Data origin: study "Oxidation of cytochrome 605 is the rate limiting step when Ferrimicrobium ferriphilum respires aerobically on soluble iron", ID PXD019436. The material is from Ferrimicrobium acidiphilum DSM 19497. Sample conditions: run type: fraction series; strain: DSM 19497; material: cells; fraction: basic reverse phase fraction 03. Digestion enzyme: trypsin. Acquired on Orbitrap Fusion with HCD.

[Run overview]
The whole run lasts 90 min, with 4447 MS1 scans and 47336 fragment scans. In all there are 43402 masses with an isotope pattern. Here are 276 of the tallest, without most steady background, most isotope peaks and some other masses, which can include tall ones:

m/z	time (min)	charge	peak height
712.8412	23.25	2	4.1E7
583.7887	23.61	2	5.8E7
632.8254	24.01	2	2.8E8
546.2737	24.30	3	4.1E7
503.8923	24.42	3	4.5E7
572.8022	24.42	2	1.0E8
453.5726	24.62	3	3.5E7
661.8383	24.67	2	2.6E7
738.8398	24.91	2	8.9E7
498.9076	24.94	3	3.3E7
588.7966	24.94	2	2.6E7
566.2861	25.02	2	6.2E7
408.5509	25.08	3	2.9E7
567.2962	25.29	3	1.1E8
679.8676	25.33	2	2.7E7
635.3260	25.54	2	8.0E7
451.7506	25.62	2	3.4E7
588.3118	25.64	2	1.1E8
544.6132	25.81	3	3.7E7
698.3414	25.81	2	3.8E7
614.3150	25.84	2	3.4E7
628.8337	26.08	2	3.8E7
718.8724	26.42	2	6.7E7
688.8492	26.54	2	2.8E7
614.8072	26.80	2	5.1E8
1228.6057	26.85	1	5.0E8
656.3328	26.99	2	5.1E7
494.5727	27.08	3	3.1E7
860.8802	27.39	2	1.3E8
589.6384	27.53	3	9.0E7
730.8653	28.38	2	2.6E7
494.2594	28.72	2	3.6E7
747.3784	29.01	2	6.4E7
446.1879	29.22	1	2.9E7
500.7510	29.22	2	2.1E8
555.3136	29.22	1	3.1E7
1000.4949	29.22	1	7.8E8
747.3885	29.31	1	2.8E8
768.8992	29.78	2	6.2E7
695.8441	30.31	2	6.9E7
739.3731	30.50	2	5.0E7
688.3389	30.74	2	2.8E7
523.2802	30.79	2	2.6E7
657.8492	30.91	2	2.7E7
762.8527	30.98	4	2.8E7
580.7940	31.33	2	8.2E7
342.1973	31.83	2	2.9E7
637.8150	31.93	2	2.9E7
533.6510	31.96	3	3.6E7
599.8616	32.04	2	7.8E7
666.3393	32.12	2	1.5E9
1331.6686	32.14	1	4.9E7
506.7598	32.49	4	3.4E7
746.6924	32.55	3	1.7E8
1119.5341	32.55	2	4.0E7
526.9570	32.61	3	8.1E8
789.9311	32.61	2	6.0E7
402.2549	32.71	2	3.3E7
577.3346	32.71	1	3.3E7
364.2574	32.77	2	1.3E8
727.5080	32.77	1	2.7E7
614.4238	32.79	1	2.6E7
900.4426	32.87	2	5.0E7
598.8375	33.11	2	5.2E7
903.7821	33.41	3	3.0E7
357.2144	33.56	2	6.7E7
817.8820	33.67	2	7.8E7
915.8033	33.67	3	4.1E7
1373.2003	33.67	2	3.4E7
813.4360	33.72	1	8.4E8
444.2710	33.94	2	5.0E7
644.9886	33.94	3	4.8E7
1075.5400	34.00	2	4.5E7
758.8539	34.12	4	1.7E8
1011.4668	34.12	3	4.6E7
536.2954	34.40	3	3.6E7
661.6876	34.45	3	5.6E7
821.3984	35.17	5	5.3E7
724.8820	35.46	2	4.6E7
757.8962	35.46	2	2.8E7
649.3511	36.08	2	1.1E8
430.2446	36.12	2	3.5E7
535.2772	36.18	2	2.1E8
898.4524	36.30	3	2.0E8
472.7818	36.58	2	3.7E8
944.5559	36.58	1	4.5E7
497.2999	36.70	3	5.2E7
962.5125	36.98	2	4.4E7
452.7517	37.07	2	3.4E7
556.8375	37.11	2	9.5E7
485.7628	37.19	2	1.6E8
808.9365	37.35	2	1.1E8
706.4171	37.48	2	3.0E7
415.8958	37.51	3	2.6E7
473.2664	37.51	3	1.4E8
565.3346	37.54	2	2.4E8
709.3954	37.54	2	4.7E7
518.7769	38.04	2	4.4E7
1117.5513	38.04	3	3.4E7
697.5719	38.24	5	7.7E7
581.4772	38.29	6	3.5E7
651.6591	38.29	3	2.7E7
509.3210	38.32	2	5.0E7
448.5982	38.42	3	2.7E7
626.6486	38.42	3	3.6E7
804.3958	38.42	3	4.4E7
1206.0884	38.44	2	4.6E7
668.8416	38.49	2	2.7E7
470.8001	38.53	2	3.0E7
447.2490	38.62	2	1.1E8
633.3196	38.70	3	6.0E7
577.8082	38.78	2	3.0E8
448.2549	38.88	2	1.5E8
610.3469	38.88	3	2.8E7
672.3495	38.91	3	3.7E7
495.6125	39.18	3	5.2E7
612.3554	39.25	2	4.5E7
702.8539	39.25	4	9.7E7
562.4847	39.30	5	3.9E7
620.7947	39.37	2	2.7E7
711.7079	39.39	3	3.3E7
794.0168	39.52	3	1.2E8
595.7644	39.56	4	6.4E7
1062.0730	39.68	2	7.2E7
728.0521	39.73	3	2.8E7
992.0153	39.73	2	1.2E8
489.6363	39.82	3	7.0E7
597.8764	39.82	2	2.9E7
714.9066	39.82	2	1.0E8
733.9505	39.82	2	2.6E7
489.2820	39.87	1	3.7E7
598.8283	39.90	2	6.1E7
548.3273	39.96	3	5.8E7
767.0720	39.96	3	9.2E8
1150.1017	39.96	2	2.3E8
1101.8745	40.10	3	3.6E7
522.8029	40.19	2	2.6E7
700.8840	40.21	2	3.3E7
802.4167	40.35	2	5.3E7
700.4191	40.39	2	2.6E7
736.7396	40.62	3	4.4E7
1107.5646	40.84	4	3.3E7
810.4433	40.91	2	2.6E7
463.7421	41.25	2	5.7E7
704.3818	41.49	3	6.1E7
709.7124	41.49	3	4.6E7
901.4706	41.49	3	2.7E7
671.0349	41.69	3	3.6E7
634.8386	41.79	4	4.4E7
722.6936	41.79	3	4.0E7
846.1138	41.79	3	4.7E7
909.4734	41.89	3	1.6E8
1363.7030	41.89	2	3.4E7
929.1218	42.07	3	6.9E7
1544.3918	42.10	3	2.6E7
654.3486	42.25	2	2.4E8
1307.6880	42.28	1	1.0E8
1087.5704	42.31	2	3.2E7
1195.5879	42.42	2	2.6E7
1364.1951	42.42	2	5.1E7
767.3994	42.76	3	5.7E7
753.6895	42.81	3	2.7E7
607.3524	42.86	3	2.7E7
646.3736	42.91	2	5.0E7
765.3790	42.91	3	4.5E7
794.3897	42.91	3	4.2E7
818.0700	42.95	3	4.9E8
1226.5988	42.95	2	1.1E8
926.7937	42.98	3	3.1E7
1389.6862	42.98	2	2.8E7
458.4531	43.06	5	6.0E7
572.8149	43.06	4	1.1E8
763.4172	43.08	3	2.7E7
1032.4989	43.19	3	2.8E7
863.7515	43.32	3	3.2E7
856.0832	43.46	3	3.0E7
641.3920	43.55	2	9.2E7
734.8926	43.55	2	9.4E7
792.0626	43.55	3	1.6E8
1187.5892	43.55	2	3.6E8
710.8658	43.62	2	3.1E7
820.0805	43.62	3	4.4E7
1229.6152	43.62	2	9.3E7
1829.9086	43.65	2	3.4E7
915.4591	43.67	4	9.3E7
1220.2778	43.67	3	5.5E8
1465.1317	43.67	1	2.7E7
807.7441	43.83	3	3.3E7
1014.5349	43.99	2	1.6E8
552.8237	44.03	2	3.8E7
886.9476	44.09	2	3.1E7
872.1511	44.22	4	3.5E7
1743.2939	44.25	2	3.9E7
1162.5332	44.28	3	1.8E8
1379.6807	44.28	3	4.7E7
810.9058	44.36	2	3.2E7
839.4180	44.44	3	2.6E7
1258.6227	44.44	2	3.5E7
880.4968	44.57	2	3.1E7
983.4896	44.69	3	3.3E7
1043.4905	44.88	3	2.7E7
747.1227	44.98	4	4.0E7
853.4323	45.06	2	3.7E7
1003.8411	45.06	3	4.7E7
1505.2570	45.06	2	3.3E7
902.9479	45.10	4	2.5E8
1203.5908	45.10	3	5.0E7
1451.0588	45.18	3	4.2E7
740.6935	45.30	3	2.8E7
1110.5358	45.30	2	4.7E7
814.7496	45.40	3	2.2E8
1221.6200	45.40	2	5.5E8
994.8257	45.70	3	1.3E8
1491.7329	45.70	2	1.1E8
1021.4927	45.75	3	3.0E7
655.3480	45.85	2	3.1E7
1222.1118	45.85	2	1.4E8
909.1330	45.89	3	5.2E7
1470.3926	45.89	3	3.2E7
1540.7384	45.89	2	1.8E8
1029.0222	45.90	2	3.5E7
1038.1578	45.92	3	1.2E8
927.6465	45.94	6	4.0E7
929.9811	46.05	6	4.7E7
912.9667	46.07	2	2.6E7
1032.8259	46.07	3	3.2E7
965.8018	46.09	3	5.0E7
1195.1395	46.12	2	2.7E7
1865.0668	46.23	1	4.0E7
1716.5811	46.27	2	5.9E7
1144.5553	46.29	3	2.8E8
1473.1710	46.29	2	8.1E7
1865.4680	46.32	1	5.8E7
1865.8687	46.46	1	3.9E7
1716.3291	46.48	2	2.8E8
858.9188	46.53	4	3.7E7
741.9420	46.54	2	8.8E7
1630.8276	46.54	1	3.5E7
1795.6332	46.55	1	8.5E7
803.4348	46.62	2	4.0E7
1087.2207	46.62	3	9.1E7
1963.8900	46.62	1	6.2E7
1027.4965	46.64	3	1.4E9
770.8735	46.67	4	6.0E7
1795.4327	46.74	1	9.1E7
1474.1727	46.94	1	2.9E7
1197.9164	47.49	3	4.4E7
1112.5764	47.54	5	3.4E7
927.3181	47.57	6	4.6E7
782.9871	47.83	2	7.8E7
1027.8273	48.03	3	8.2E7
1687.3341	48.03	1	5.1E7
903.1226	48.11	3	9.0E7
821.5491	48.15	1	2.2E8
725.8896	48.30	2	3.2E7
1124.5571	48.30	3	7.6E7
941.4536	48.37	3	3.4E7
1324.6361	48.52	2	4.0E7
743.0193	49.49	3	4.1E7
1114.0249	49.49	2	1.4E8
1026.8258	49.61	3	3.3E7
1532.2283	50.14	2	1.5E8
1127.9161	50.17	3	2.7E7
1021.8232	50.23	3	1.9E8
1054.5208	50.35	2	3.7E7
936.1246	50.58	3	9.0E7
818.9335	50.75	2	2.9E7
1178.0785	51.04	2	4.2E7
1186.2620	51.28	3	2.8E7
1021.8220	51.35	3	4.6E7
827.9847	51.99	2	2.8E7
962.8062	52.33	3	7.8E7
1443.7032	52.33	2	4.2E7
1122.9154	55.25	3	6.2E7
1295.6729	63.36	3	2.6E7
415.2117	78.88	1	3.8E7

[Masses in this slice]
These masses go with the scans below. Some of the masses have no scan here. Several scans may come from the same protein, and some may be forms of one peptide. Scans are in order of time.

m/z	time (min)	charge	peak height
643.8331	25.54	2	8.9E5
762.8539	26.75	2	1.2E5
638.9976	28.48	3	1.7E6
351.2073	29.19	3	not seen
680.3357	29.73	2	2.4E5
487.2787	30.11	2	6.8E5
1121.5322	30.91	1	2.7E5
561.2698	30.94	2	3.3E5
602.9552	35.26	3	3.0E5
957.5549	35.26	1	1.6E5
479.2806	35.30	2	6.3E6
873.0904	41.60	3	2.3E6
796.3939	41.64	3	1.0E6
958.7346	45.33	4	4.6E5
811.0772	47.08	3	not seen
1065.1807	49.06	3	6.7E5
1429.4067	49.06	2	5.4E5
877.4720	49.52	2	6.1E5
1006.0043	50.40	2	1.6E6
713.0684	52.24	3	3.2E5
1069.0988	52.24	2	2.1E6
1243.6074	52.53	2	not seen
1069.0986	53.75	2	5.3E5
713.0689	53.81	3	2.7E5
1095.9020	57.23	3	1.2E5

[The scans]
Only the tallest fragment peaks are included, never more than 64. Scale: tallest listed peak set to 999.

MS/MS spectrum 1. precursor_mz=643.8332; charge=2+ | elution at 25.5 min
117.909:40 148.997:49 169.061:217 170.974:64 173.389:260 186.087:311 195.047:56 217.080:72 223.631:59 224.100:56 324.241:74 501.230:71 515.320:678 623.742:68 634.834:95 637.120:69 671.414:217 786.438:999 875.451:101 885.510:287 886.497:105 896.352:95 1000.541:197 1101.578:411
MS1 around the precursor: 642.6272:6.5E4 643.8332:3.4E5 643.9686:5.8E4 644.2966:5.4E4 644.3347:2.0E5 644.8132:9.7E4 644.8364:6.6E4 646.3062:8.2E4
Matched peaks: 515.32 = y5 | 671.41 = y7 | 786.44 = y8 | 885.51 = y9 | 1000.54 = y10 | 1101.58 = y11 | 186.09 = b2 | 501.23 = b5 | 169.06 = b2-NH3 | 634.83 = parent-H2O^2 | 217.08 = internal TD
Peptide call: GQTDVN[Deamidated]GVPLGTK, probability 99%
Source protein: DNA-directed RNA polymerase subunit beta (rpoB, A0A0D8FWV3)

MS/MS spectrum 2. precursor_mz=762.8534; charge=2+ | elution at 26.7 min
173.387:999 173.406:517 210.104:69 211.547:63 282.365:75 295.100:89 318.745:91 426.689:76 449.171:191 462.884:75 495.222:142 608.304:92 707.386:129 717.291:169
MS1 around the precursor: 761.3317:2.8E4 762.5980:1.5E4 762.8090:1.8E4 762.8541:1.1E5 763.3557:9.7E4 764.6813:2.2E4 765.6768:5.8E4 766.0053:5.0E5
Matched peaks: 295.10 = y2 | 449.17 = y4 | 717.29 = y7 | 495.22 = b4 | 608.30 = b5 | 707.39 = b6
Peptide call: EHEVIVTPGNPGM[Oxidation]E, probability 55%; else EHEVIVTPGNP[Oxidation]GME, probability 30%
Source protein: Phosphoribosylamine--glycine ligase (purD, A0A0D8FVE0)

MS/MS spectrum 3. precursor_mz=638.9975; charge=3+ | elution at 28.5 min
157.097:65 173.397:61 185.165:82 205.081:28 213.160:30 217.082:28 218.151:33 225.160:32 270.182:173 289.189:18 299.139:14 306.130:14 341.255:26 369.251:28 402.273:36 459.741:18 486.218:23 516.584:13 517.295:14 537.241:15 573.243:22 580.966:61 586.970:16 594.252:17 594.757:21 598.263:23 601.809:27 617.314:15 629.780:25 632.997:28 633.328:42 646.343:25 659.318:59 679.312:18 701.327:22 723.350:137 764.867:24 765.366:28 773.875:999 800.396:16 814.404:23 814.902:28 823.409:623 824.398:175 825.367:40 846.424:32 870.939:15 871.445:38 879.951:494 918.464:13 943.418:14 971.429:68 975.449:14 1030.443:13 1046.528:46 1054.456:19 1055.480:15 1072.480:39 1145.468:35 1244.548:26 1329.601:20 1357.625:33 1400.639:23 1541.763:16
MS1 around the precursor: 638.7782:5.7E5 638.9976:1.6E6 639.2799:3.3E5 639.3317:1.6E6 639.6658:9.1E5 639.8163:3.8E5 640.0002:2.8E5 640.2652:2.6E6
Matched peaks: 218.15 = y2 | 289.19 = y3 | 402.27 = y4 | 517.30 = y5 | 646.34 = y6 | 846.42 = y8 | 601.81 = y11^2 | 659.32 = y12^2 | 723.35 = y13^2 | 773.88 = y14^2 | 823.41 = y15^2 | 879.95 = y16^2 | 586.97 = y16^3 | 157.10 = b2 | 270.18 = b3 | 369.25 = b4 | 764.87 = y14-H2O^2 | 765.37 = y14-NH3^2 | 814.40 = y15-H2O^2 | 814.90 = y15-NH3^2 | 870.94 = y16-H2O^2 | 871.45 = y16-NH3^2 | 341.26 = a4 | 633.00 = parent-H2O^3 | 633.33 = parent-NH3^3 | 185.17 = internal VL-CO | 213.16 = internal VL
Peptide call: GVLVTQDRAEAEEDLAAK, probability 99%
Source protein: Phosphoribosylamine--glycine ligase (purD, A0A0D8FVE0)

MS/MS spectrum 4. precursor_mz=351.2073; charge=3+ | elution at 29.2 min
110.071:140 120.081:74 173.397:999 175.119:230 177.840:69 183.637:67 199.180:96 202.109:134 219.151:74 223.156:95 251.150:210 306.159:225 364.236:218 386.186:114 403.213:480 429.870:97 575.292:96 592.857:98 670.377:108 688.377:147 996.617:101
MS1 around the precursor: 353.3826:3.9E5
Matched peaks: 175.12 = y1 | 306.16 = y2 | 403.21 = y3 | 202.11 = y3^2 | 575.29 = y5 | 688.38 = y6 | 364.24 = b3 | 386.19 = y3-NH3 | 670.38 = y6-H2O | 199.18 = a2 | 223.16 = internal IH-CO | 251.15 = internal IH | 110.07 = immonium H
Peptide call: LIHLATPMR, probability 99%
Source protein: Salicylate biosynthesis isochorismate synthase (pchA, A0A0D8FUA3)

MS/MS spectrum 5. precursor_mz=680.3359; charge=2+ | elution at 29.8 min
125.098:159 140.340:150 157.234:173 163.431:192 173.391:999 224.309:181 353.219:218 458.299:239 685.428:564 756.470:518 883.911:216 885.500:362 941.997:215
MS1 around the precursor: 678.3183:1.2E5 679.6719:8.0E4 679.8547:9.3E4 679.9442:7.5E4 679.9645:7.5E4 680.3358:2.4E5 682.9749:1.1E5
Matched peaks: 458.30 = y4 | 685.43 = y7 | 756.47 = y8 | 885.50 = y9
Peptide call: DETEEAGGLPTIK, probability 90%
Source protein: DNA-directed RNA polymerase subunit beta (rpoB, A0A0D8FWV3)

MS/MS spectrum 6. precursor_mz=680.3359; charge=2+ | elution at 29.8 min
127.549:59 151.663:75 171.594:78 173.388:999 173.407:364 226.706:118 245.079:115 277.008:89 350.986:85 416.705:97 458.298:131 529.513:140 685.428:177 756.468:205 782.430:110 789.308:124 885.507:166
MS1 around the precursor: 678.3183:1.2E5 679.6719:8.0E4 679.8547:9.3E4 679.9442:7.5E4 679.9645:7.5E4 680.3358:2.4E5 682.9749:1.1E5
The same precursor as scan 5 and at about the same time. Recurring here: that scan's y4, y7, y8 and y9.
Matched peaks: 458.30 = y4 | 685.43 = y7 | 756.47 = y8 | 885.51 = y9 | 245.08 = b2 | 789.31 = b8
Peptide call: DETEEAGGLPTIK, probability 90%
Source protein: DNA-directed RNA polymerase subunit beta (rpoB, A0A0D8FWV3)

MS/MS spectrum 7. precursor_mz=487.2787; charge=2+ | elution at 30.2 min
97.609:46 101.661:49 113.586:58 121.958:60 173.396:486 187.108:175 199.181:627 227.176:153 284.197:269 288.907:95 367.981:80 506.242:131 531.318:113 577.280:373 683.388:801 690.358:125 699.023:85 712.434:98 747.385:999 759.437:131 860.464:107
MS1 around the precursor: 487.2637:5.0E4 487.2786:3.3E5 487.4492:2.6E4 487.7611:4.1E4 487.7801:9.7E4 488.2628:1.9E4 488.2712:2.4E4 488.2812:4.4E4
Matched peaks: 506.24 = y4 | 577.28 = y5 | 690.36 = y6 | 747.39 = y7 | 860.46 = y8 | 227.18 = b2 | 284.20 = b3 | 683.39 = y7-CH4SO | 199.18 = a2
Peptide call: LLGLASM[Oxidation]PR, probability 99%
Source protein: Iron-sulfur cluster carrier protein (minD, A0A0D8FSW5)

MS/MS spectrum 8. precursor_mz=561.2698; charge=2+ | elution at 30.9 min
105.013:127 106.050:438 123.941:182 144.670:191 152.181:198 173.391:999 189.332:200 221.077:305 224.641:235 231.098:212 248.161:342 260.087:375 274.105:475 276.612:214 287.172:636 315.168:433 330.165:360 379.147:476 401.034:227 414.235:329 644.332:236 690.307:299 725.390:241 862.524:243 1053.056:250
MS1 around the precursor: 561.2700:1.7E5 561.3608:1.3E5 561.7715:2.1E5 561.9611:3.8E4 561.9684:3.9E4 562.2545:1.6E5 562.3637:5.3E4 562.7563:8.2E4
Matched peaks: 106.05 = y1 | 221.08 = y2 | 379.15 = y4 | 315.17 = b4 | 414.24 = b5 | 644.33 = b7 | 260.09 = y3-H2O | 725.39 = b8-H2O | 287.17 = a4 | 274.11 = internal TGD | 330.17 = internal VTE
Peptide call: GSGLVTEVTGDS, probability 99%
Source protein: DNA-directed RNA polymerase subunit beta (rpoB, A0A0D8FWV3)

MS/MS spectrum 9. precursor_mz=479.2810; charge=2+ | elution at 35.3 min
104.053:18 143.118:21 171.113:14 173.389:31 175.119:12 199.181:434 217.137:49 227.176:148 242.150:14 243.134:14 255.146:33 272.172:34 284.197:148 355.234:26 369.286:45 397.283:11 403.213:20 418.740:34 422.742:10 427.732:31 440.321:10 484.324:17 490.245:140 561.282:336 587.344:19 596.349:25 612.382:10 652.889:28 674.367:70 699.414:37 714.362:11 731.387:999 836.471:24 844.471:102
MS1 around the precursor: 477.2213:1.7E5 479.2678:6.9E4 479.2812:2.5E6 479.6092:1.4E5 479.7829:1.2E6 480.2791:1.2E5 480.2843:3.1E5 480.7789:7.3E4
Relative to scan 7, this peptide measures about 16.00 Da lighter. Shared peaks include scan 7's b2 and b3. Shifted by that mass: scan 7's y4 to 490.25, y5 to 561.28, y6 to 674.37, y7 to 731.39, y8 to 844.47.
Matched peaks: 175.12 = y1 | 272.17 = y2 | 403.21 = y3 | 490.25 = y4 | 561.28 = y5 | 674.37 = y6 | 731.39 = y7 | 844.47 = y8 | 422.74 = y8^2 | 227.18 = b2 | 284.20 = b3 | 397.28 = b4 | 255.15 = y2-NH3 | 714.36 = y7-NH3 | 199.18 = a2 | 369.29 = a4 | 143.12 = internal LG-CO | 171.11 = internal LG | 242.15 = internal GLA | 355.23 = internal LGLA | 104.05 = immonium M
Peptide call: LLGLASMPR, probability 99%
Source protein: Iron-sulfur cluster carrier protein (minD, A0A0D8FSW5)

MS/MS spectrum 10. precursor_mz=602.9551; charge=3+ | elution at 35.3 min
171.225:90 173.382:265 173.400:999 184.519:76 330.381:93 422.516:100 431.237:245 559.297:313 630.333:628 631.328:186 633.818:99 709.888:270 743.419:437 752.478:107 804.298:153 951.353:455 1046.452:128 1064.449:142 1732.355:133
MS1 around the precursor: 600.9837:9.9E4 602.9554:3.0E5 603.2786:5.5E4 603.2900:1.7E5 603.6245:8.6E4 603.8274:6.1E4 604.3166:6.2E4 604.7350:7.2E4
Matched peaks: 431.24 = y4 | 559.30 = y5 | 630.33 = y6 | 743.42 = y7 | 631.33 = y11^2 | 804.30 = b7 | 951.35 = b8 | 1064.45 = b9 | 1046.45 = b9-H2O
Peptide call: TADEEEEFIIAQANAR, probability 90%
Source protein: DNA-directed RNA polymerase subunit beta (rpoB, A0A0D8FWV3)

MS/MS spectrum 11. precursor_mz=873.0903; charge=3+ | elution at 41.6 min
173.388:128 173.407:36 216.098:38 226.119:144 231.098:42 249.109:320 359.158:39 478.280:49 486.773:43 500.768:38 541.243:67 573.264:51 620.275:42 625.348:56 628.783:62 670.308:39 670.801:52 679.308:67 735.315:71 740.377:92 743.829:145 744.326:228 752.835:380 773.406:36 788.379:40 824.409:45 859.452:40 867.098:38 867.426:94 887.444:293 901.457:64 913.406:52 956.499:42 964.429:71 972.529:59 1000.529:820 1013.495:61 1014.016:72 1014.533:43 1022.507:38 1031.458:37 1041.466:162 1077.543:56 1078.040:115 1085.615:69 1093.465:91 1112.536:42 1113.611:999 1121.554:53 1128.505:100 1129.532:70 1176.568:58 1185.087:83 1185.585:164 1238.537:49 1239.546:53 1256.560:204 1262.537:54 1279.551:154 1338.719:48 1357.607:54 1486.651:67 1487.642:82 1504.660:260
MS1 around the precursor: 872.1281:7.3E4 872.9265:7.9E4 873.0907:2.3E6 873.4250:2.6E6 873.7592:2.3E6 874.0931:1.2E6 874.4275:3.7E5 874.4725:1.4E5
Matched peaks: 249.11 = y2 | 964.43 = y8 | 1093.47 = y9 | 1279.55 = y10 | 1504.66 = y12 | 752.84 = y12^2 | 478.28 = b4 | 625.35 = b5 | 740.38 = b6 | 887.44 = b7 | 1000.53 = b8 | 500.77 = b8^2 | 1113.61 = b9 | 1338.72 = b11 | 1077.54 = b17^2 | 1185.09 = b19^2 | 231.10 = y2-H2O | 359.16 = y3-H2O | 1486.65 = y12-H2O | 1487.64 = y12-NH3 | 743.83 = y12-H2O^2 | 744.33 = y12-NH3^2 | 1112.54 = b18-NH3^2 | 1176.57 = b19-NH3^2 | 859.45 = a7 | 972.53 = a8 | 1085.62 = a9 | 867.10 = parent-H2O^3 | 867.43 = parent-NH3^3 | 216.10 = internal QS | 226.12 = internal PQ | 541.24 = internal PQWE | 1078.04 = b17^2 13C | 1185.59 = b19^2 13C
Peptide call: LVQHFDFLIPQWEKEDQSQTE, probability 99%
Source protein: DNA-directed RNA polymerase subunit beta (rpoB, A0A0D8FWV3)

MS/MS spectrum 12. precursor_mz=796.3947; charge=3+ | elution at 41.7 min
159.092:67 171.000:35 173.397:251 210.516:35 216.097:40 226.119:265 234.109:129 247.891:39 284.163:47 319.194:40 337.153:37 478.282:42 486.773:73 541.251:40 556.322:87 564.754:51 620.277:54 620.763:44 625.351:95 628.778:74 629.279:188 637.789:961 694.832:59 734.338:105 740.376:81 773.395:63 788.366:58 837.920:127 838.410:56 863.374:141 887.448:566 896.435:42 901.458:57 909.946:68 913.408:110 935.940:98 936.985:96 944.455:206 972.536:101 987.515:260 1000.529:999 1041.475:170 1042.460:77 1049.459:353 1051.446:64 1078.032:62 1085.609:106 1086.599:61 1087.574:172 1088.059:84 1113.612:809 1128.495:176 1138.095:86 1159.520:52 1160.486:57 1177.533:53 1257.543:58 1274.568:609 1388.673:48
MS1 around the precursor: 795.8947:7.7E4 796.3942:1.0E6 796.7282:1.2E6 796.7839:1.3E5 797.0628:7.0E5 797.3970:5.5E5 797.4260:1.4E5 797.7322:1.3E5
Relative to scan 11, the neutral mass is about 230.09 Da lighter. Shared peaks include that scan's b4, b5, b6, b7, b8 and b9. Shifted by that mass, divided by the ion's charge: that scan's y8 to 734.34 (y6 here), y9 to 863.37 (y7 here), y10 to 1049.46 (y8 here), y12 to 1274.57 (y10 here), y12^2 to 637.79 (y10^2 here).
Matched peaks: 234.11 = y2 | 734.34 = y6 | 863.37 = y7 | 1049.46 = y8 | 1177.53 = y9 | 1274.57 = y10 | 637.79 = y10^2 | 478.28 = b4 | 625.35 = b5 | 740.38 = b6 | 887.45 = b7 | 1000.53 = b8 | 1113.61 = b9 | 216.10 = y2-H2O | 1159.52 = y9-H2O | 1160.49 = y9-NH3 | 1257.54 = y10-NH3 | 628.78 = y10-H2O^2 | 629.28 = y10-NH3^2 | 972.54 = a8 | 226.12 = internal PQ | 159.09 = immonium W
Peptide call: LVQHFDFLIPQWEKEDQSQ, probability 99%
Source protein: DNA-directed RNA polymerase subunit beta (rpoB, A0A0D8FWV3)

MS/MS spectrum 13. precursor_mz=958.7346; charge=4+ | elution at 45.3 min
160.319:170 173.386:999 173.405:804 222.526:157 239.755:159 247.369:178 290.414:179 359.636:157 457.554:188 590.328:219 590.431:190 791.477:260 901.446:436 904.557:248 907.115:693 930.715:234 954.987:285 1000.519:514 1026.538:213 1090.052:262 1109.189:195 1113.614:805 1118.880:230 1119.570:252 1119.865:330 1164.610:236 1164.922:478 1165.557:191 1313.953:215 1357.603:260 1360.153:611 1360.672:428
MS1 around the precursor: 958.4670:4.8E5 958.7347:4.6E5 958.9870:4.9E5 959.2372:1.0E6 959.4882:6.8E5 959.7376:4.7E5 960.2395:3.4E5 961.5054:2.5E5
Relative to scan 11, this peptide measures about 1214.66 Da heavier. The peaks in common include scan 11's b8 and b9. Moved by the same mass, divided by the ion's charge: scan 11's y12^2 to 1360.15 (y22^2 here).
Matched peaks: 791.48 = y6 | 904.56 = y7 | 1090.05 = y18^2 | 1360.15 = y22^2 | 907.12 = y22^3 | 1118.88 = y27^3 | 1000.52 = b8 | 1113.61 = b9
Peptide call: LVQHFDFLIPQWEKEDQSQTEEEALLEVFKR, probability 60%; else another sequence or form, probability 40%
Source protein: DNA-directed RNA polymerase subunit beta (rpoB, A0A0D8FWV3), if the peptide is right

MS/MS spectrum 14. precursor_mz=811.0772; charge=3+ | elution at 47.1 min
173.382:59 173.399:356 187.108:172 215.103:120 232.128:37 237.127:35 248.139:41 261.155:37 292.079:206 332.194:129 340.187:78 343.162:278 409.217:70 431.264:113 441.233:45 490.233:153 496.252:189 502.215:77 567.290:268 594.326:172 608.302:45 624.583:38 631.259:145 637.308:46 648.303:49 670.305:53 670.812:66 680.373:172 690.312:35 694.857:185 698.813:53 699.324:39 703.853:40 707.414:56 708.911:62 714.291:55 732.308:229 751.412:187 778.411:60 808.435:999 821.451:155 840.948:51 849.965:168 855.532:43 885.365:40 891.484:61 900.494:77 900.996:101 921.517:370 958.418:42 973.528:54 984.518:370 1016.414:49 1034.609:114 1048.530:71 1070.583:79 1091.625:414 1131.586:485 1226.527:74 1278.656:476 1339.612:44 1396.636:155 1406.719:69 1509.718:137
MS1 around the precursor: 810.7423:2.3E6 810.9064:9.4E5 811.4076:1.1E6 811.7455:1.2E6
Matched peaks: 409.22 = y3 | 496.25 = y4 | 567.29 = y5 | 680.37 = y6 | 751.41 = y7 | 808.44 = y8 | 921.52 = y9 | 1034.61 = y10 | 1091.63 = y11 | 849.97 = y17^2 | 900.49 = y18^2 | 292.08 = b2 | 502.22 = b4 | 631.26 = b5 | 732.31 = b6 | 958.42 = b8 | 1226.53 = b11 | 1339.61 = b12 | 1396.64 = b13 | 1509.72 = b14 | 840.95 = y17-H2O^2 | 891.48 = y18-H2O^2 | 714.29 = b6-H2O | 340.19 = internal PIE | 441.23 = internal PIET | 608.30 = internal PEGPNI | 901.00 = y18^2 13C
Peptide call: MC[Carbamidomethyl]PIETPEGPNIGLIGALASYAR picked at isotope +1, probability 99%
Source protein: DNA-directed RNA polymerase subunit beta (rpoB, A0A0D8FWV3)

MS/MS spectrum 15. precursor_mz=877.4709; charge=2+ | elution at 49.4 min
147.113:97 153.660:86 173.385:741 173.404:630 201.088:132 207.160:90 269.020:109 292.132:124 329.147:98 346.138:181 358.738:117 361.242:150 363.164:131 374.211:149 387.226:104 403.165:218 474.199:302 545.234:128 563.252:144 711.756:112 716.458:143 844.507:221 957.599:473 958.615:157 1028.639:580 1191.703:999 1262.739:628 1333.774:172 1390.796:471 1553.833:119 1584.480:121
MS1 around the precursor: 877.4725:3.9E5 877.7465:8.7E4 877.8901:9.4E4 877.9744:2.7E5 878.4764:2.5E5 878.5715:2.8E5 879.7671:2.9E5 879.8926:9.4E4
Matched peaks: 147.11 = y1 | 361.24 = y3 | 716.46 = y6 | 844.51 = y7 | 957.60 = y8 | 1028.64 = y9 | 1191.70 = y10 | 1262.74 = y11 | 1333.77 = y12 | 1390.80 = y13 | 201.09 = b2 | 563.25 = b6 | 346.14 = b3-H2O | 403.17 = b4-H2O | 474.20 = b5-H2O | 545.23 = b6-H2O | 292.13 = internal AYG
Peptide call: EAYGAAYALQELLTIK, probability 99%
Source protein: DNA-directed RNA polymerase subunit beta (rpoB, A0A0D8FWV3)

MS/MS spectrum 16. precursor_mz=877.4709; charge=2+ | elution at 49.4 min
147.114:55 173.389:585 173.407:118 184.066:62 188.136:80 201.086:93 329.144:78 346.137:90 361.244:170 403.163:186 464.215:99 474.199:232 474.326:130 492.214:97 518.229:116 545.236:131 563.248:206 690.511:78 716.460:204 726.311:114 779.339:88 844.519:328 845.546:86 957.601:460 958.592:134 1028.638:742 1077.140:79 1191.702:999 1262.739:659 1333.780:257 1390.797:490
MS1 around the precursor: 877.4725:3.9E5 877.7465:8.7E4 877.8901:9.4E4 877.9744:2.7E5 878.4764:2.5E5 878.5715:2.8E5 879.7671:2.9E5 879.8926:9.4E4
Same precursor as scan 15 and at about the same time. Recurring here: that scan's y6, y7, y8, y9, y10, y11, y12 and y13.
Matched peaks: 147.11 = y1 | 361.24 = y3 | 474.33 = y4 | 716.46 = y6 | 844.52 = y7 | 957.60 = y8 | 1028.64 = y9 | 1191.70 = y10 | 1262.74 = y11 | 1333.78 = y12 | 1390.80 = y13 | 201.09 = b2 | 492.21 = b5 | 563.25 = b6 | 726.31 = b7 | 346.14 = b3-H2O | 403.16 = b4-H2O | 474.20 = b5-H2O | 545.24 = b6-H2O | 779.34 = b8-H2O | 464.22 = a5
Peptide call: EAYGAAYALQELLTIK, probability 99%
Source protein: DNA-directed RNA polymerase subunit beta (rpoB, A0A0D8FWV3)

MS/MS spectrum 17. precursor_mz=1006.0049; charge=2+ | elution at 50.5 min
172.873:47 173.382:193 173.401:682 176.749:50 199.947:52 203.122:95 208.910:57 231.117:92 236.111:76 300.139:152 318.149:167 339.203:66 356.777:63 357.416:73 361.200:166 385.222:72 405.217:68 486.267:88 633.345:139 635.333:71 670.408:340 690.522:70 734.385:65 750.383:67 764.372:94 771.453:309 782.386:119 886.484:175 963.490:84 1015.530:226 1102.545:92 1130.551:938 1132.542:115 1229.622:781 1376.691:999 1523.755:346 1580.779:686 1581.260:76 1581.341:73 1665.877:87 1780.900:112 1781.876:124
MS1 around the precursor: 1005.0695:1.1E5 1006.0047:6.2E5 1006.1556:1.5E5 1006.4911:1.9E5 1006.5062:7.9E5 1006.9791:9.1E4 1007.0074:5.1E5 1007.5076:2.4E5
Matched peaks: 361.20 = y2 | 670.41 = y5 | 771.45 = y6 | 886.48 = y7 | 1015.53 = y8 | 1130.55 = y9 | 1229.62 = y10 | 1376.69 = y11 | 1523.76 = y12 | 1580.78 = y13 | 1780.90 = y15 | 231.12 = b2 | 318.15 = b3 | 635.33 = b6 | 782.39 = b7 | 300.14 = b3-H2O | 203.12 = a2 | 405.22 = internal SLGF
Peptide call: VMSLGFFVDEDTPVIWR, probability 99%
Source protein: Iron-sulfur cluster carrier protein (minD, A0A0D8FSW5)

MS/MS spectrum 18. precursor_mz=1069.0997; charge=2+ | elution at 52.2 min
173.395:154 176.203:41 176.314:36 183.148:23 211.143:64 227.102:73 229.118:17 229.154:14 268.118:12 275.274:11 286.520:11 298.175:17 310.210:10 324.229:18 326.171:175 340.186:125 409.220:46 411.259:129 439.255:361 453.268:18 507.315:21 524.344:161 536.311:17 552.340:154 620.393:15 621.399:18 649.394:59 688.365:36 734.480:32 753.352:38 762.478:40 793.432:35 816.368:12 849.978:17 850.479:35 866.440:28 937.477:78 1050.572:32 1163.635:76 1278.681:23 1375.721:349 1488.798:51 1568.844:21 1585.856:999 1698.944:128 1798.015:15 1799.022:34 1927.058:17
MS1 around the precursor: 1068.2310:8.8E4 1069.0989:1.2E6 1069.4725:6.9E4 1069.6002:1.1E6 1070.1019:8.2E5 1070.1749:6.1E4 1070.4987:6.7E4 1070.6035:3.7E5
Matched peaks: 409.22 = y3 | 753.35 = y6 | 866.44 = y7 | 937.48 = y8 | 1163.64 = y10 | 1278.68 = y11 | 1375.72 = y12 | 688.37 = y12^2 | 1488.80 = y13 | 1585.86 = y14 | 793.43 = y14^2 | 1698.94 = y15 | 849.98 = y15^2 | 1798.02 = y16 | 1927.06 = y17 | 211.14 = b2 | 340.19 = b3 | 439.26 = b4 | 552.34 = b5 | 649.39 = b6 | 762.48 = b7 | 1568.84 = y14-NH3 | 183.15 = a2 | 411.26 = a4 | 524.34 = a5 | 621.40 = a6 | 734.48 = a7 | 227.10 = internal PQ[Deamidated] | 229.12 = internal Q[Deamidated]V | 324.23 = internal LPL | 326.17 = internal PQ[Deamidated]V | 536.31 = internal PQ[Deamidated]VLP | 850.48 = y15^2 13C
Peptide call: LPQ[Deamidated]VLPLPDLIAIQTDSFR, probability 99%
Source protein: DNA-directed RNA polymerase subunit beta (rpoB, A0A0D8FWV3)

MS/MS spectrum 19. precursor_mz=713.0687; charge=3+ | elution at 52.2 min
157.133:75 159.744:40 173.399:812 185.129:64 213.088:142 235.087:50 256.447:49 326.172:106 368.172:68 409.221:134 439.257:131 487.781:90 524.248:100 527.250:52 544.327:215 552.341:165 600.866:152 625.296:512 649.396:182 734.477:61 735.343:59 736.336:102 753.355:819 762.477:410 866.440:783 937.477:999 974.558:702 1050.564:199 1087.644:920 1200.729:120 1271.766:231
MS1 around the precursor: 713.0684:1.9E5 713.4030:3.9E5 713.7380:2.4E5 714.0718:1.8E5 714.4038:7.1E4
The same neutral mass as scan 18, in a different charge state and at about the same time. The peaks in common include that scan's b4, b5, b6, b7, y3, y6, y7 and y8.
Matched peaks: 409.22 = y3 | 524.25 = y4 | 625.30 = y5 | 753.36 = y6 | 866.44 = y7 | 937.48 = y8 | 1050.56 = y9 | 439.26 = b4 | 552.34 = b5 | 649.40 = b6 | 762.48 = b7 | 974.56 = b9 | 1087.64 = b10 | 1200.73 = b11 | 1271.77 = b12 | 735.34 = y6-H2O | 736.34 = y6-NH3 | 368.17 = y6-H2O^2 | 157.13 = internal IA-CO | 185.13 = internal IA | 213.09 = internal PD | 326.17 = internal PQ[Deamidated]V
Peptide call: LPQ[Deamidated]VLPLPDLIAIQTDSFR, probability 90%
Source protein: DNA-directed RNA polymerase subunit beta (rpoB, A0A0D8FWV3)

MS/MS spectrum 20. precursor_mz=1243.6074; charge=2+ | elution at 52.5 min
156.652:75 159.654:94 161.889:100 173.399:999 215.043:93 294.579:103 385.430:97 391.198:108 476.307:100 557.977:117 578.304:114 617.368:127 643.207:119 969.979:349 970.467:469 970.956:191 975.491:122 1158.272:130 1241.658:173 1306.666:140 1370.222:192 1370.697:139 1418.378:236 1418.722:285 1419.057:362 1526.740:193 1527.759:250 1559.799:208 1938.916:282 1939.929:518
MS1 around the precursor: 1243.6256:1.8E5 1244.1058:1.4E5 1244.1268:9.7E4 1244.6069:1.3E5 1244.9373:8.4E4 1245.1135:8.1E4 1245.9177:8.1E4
Matched peaks: 391.20 = y3 | 617.37 = y5 | 1306.67 = y11 | 1526.74 = y13 | 1938.92 = y16 | 969.98 = y16^2 | 1939.93 = y16 13C
Peptide call: LVGFMPWEGYNFEDAIIISER, probability 90%
Source protein: DNA-directed RNA polymerase subunit beta (rpoB, A0A0D8FWV3)

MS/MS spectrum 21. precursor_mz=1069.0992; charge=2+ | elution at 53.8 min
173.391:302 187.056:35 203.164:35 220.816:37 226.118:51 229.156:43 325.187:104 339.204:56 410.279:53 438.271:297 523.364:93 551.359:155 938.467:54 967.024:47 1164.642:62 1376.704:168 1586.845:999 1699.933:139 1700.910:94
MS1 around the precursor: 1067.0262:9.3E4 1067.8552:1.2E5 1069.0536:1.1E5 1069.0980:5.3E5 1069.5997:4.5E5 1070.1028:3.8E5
Matched peaks: 938.47 = y8 | 1164.64 = y10 | 1376.70 = y12 | 1586.85 = y14 | 1699.93 = y15 | 339.20 = b3 | 438.27 = b4 | 551.36 = b5 | 410.28 = a4 | 523.36 = a5 | 226.12 = internal PQ | 325.19 = internal PQV
Peptide call: LPQVLPLPDLIAIQ[Deamidated]TDSFR, probability 80%; else another sequence or form, probability 20%
Source protein: DNA-directed RNA polymerase subunit beta (rpoB, A0A0D8FWV3), if the peptide is right

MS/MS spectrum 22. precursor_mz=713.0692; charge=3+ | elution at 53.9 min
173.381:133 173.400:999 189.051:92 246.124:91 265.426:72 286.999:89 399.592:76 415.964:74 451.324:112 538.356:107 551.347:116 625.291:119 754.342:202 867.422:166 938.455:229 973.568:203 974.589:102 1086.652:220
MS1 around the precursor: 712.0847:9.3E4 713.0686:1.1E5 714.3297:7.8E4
Matched peaks: 625.29 = y5 | 754.34 = y6 | 867.42 = y7 | 938.46 = y8 | 551.35 = b5 | 973.57 = b9 | 1086.65 = b10
Peptide call: LPQVLPLPDLIAIQ[Deamidated]TDSFR, probability 90%
Source protein: DNA-directed RNA polymerase subunit beta (rpoB, A0A0D8FWV3)

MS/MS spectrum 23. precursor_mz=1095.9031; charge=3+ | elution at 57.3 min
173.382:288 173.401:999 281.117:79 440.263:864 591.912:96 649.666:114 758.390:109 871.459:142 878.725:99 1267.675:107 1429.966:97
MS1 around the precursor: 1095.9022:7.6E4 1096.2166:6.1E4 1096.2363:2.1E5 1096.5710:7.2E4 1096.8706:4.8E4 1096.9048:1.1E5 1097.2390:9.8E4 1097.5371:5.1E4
Matched peaks: 440.26 = y4 | 758.39 = b7 | 871.46 = b8 | 1267.68 = b12
Peptide call: VVIEEGMLGPELSVFALC[Carbamidomethyl]NGEDFLLLPPAR, probability 60%; else another sequence or form, probability 40%
Source protein: Phosphoribosylamine--glycine ligase (purD, A0A0D8FVE0), if the peptide is right

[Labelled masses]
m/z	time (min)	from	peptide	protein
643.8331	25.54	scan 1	GQTDVN[Deamidated]GVPLGTK	rpoB
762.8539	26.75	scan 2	EHEVIVTPGNPGM[Oxidation]E (site uncertain)	purD
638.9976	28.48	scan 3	GVLVTQDRAEAEEDLAAK	purD
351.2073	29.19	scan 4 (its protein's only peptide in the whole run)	LIHLATPMR	pchA (rests on one peptide)
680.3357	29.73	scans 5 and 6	DETEEAGGLPTIK	rpoB
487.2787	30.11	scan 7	LLGLASM[Oxidation]PR	minD
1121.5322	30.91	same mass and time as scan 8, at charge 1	GSGLVTEVTGDS	rpoB
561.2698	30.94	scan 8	GSGLVTEVTGDS	rpoB
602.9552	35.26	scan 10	TADEEEEFIIAQANAR	rpoB
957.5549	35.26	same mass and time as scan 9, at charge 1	LLGLASMPR	minD
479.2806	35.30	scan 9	LLGLASMPR	minD
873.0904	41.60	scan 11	LVQHFDFLIPQWEKEDQSQTE	rpoB
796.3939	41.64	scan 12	LVQHFDFLIPQWEKEDQSQ	rpoB
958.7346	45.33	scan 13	LVQHFDFLIPQWEKEDQSQTEEEALLEVFKR (uncertain)	rpoB, if the peptide is right
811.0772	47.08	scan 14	MC[Carbamidomethyl]PIETPEGPNIGLIGALASYAR picked at isotope +1	rpoB
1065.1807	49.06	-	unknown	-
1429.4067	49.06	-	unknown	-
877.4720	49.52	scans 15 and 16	EAYGAAYALQELLTIK	rpoB
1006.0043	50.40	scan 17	VMSLGFFVDEDTPVIWR	minD
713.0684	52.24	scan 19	LPQ[Deamidated]VLPLPDLIAIQTDSFR	rpoB
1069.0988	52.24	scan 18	LPQ[Deamidated]VLPLPDLIAIQTDSFR	rpoB
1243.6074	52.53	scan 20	LVGFMPWEGYNFEDAIIISER	rpoB
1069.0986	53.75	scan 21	LPQVLPLPDLIAIQ[Deamidated]TDSFR (uncertain)	rpoB, if the peptide is right
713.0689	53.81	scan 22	LPQVLPLPDLIAIQ[Deamidated]TDSFR	rpoB
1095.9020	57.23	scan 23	VVIEEGMLGPELSVFALC[Carbamidomethyl]NGEDFLLLPPAR (uncertain)	purD, if the peptide is right

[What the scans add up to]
- Scans 1, 5, 6, 8, 10, 11, 12, 14, 15, 16, 18, 19, 20 and 22: 10 peptides of DNA-directed RNA polymerase subunit beta (rpoB, A0A0D8FWV3). These scans cover residues 16-34, 213-233, 448-470, 497-512, 628-639, 647-659, 711-731, 972-984 and 1076-1091 of its 1183 residues. Scans 13 and 21 may belong here too.
- Scans 2 and 3: 2 peptides of Phosphoribosylamine--glycine ligase (purD, A0A0D8FVE0). These scans cover residues 22-35 and 139-156 of its 415 residues. Scan 23 may belong here too.
- Scans 7, 9 and 17: 2 peptides of Iron-sulfur cluster carrier protein (minD, A0A0D8FSW5). These scans cover residues 161-169 and 185-201 of its 371 residues.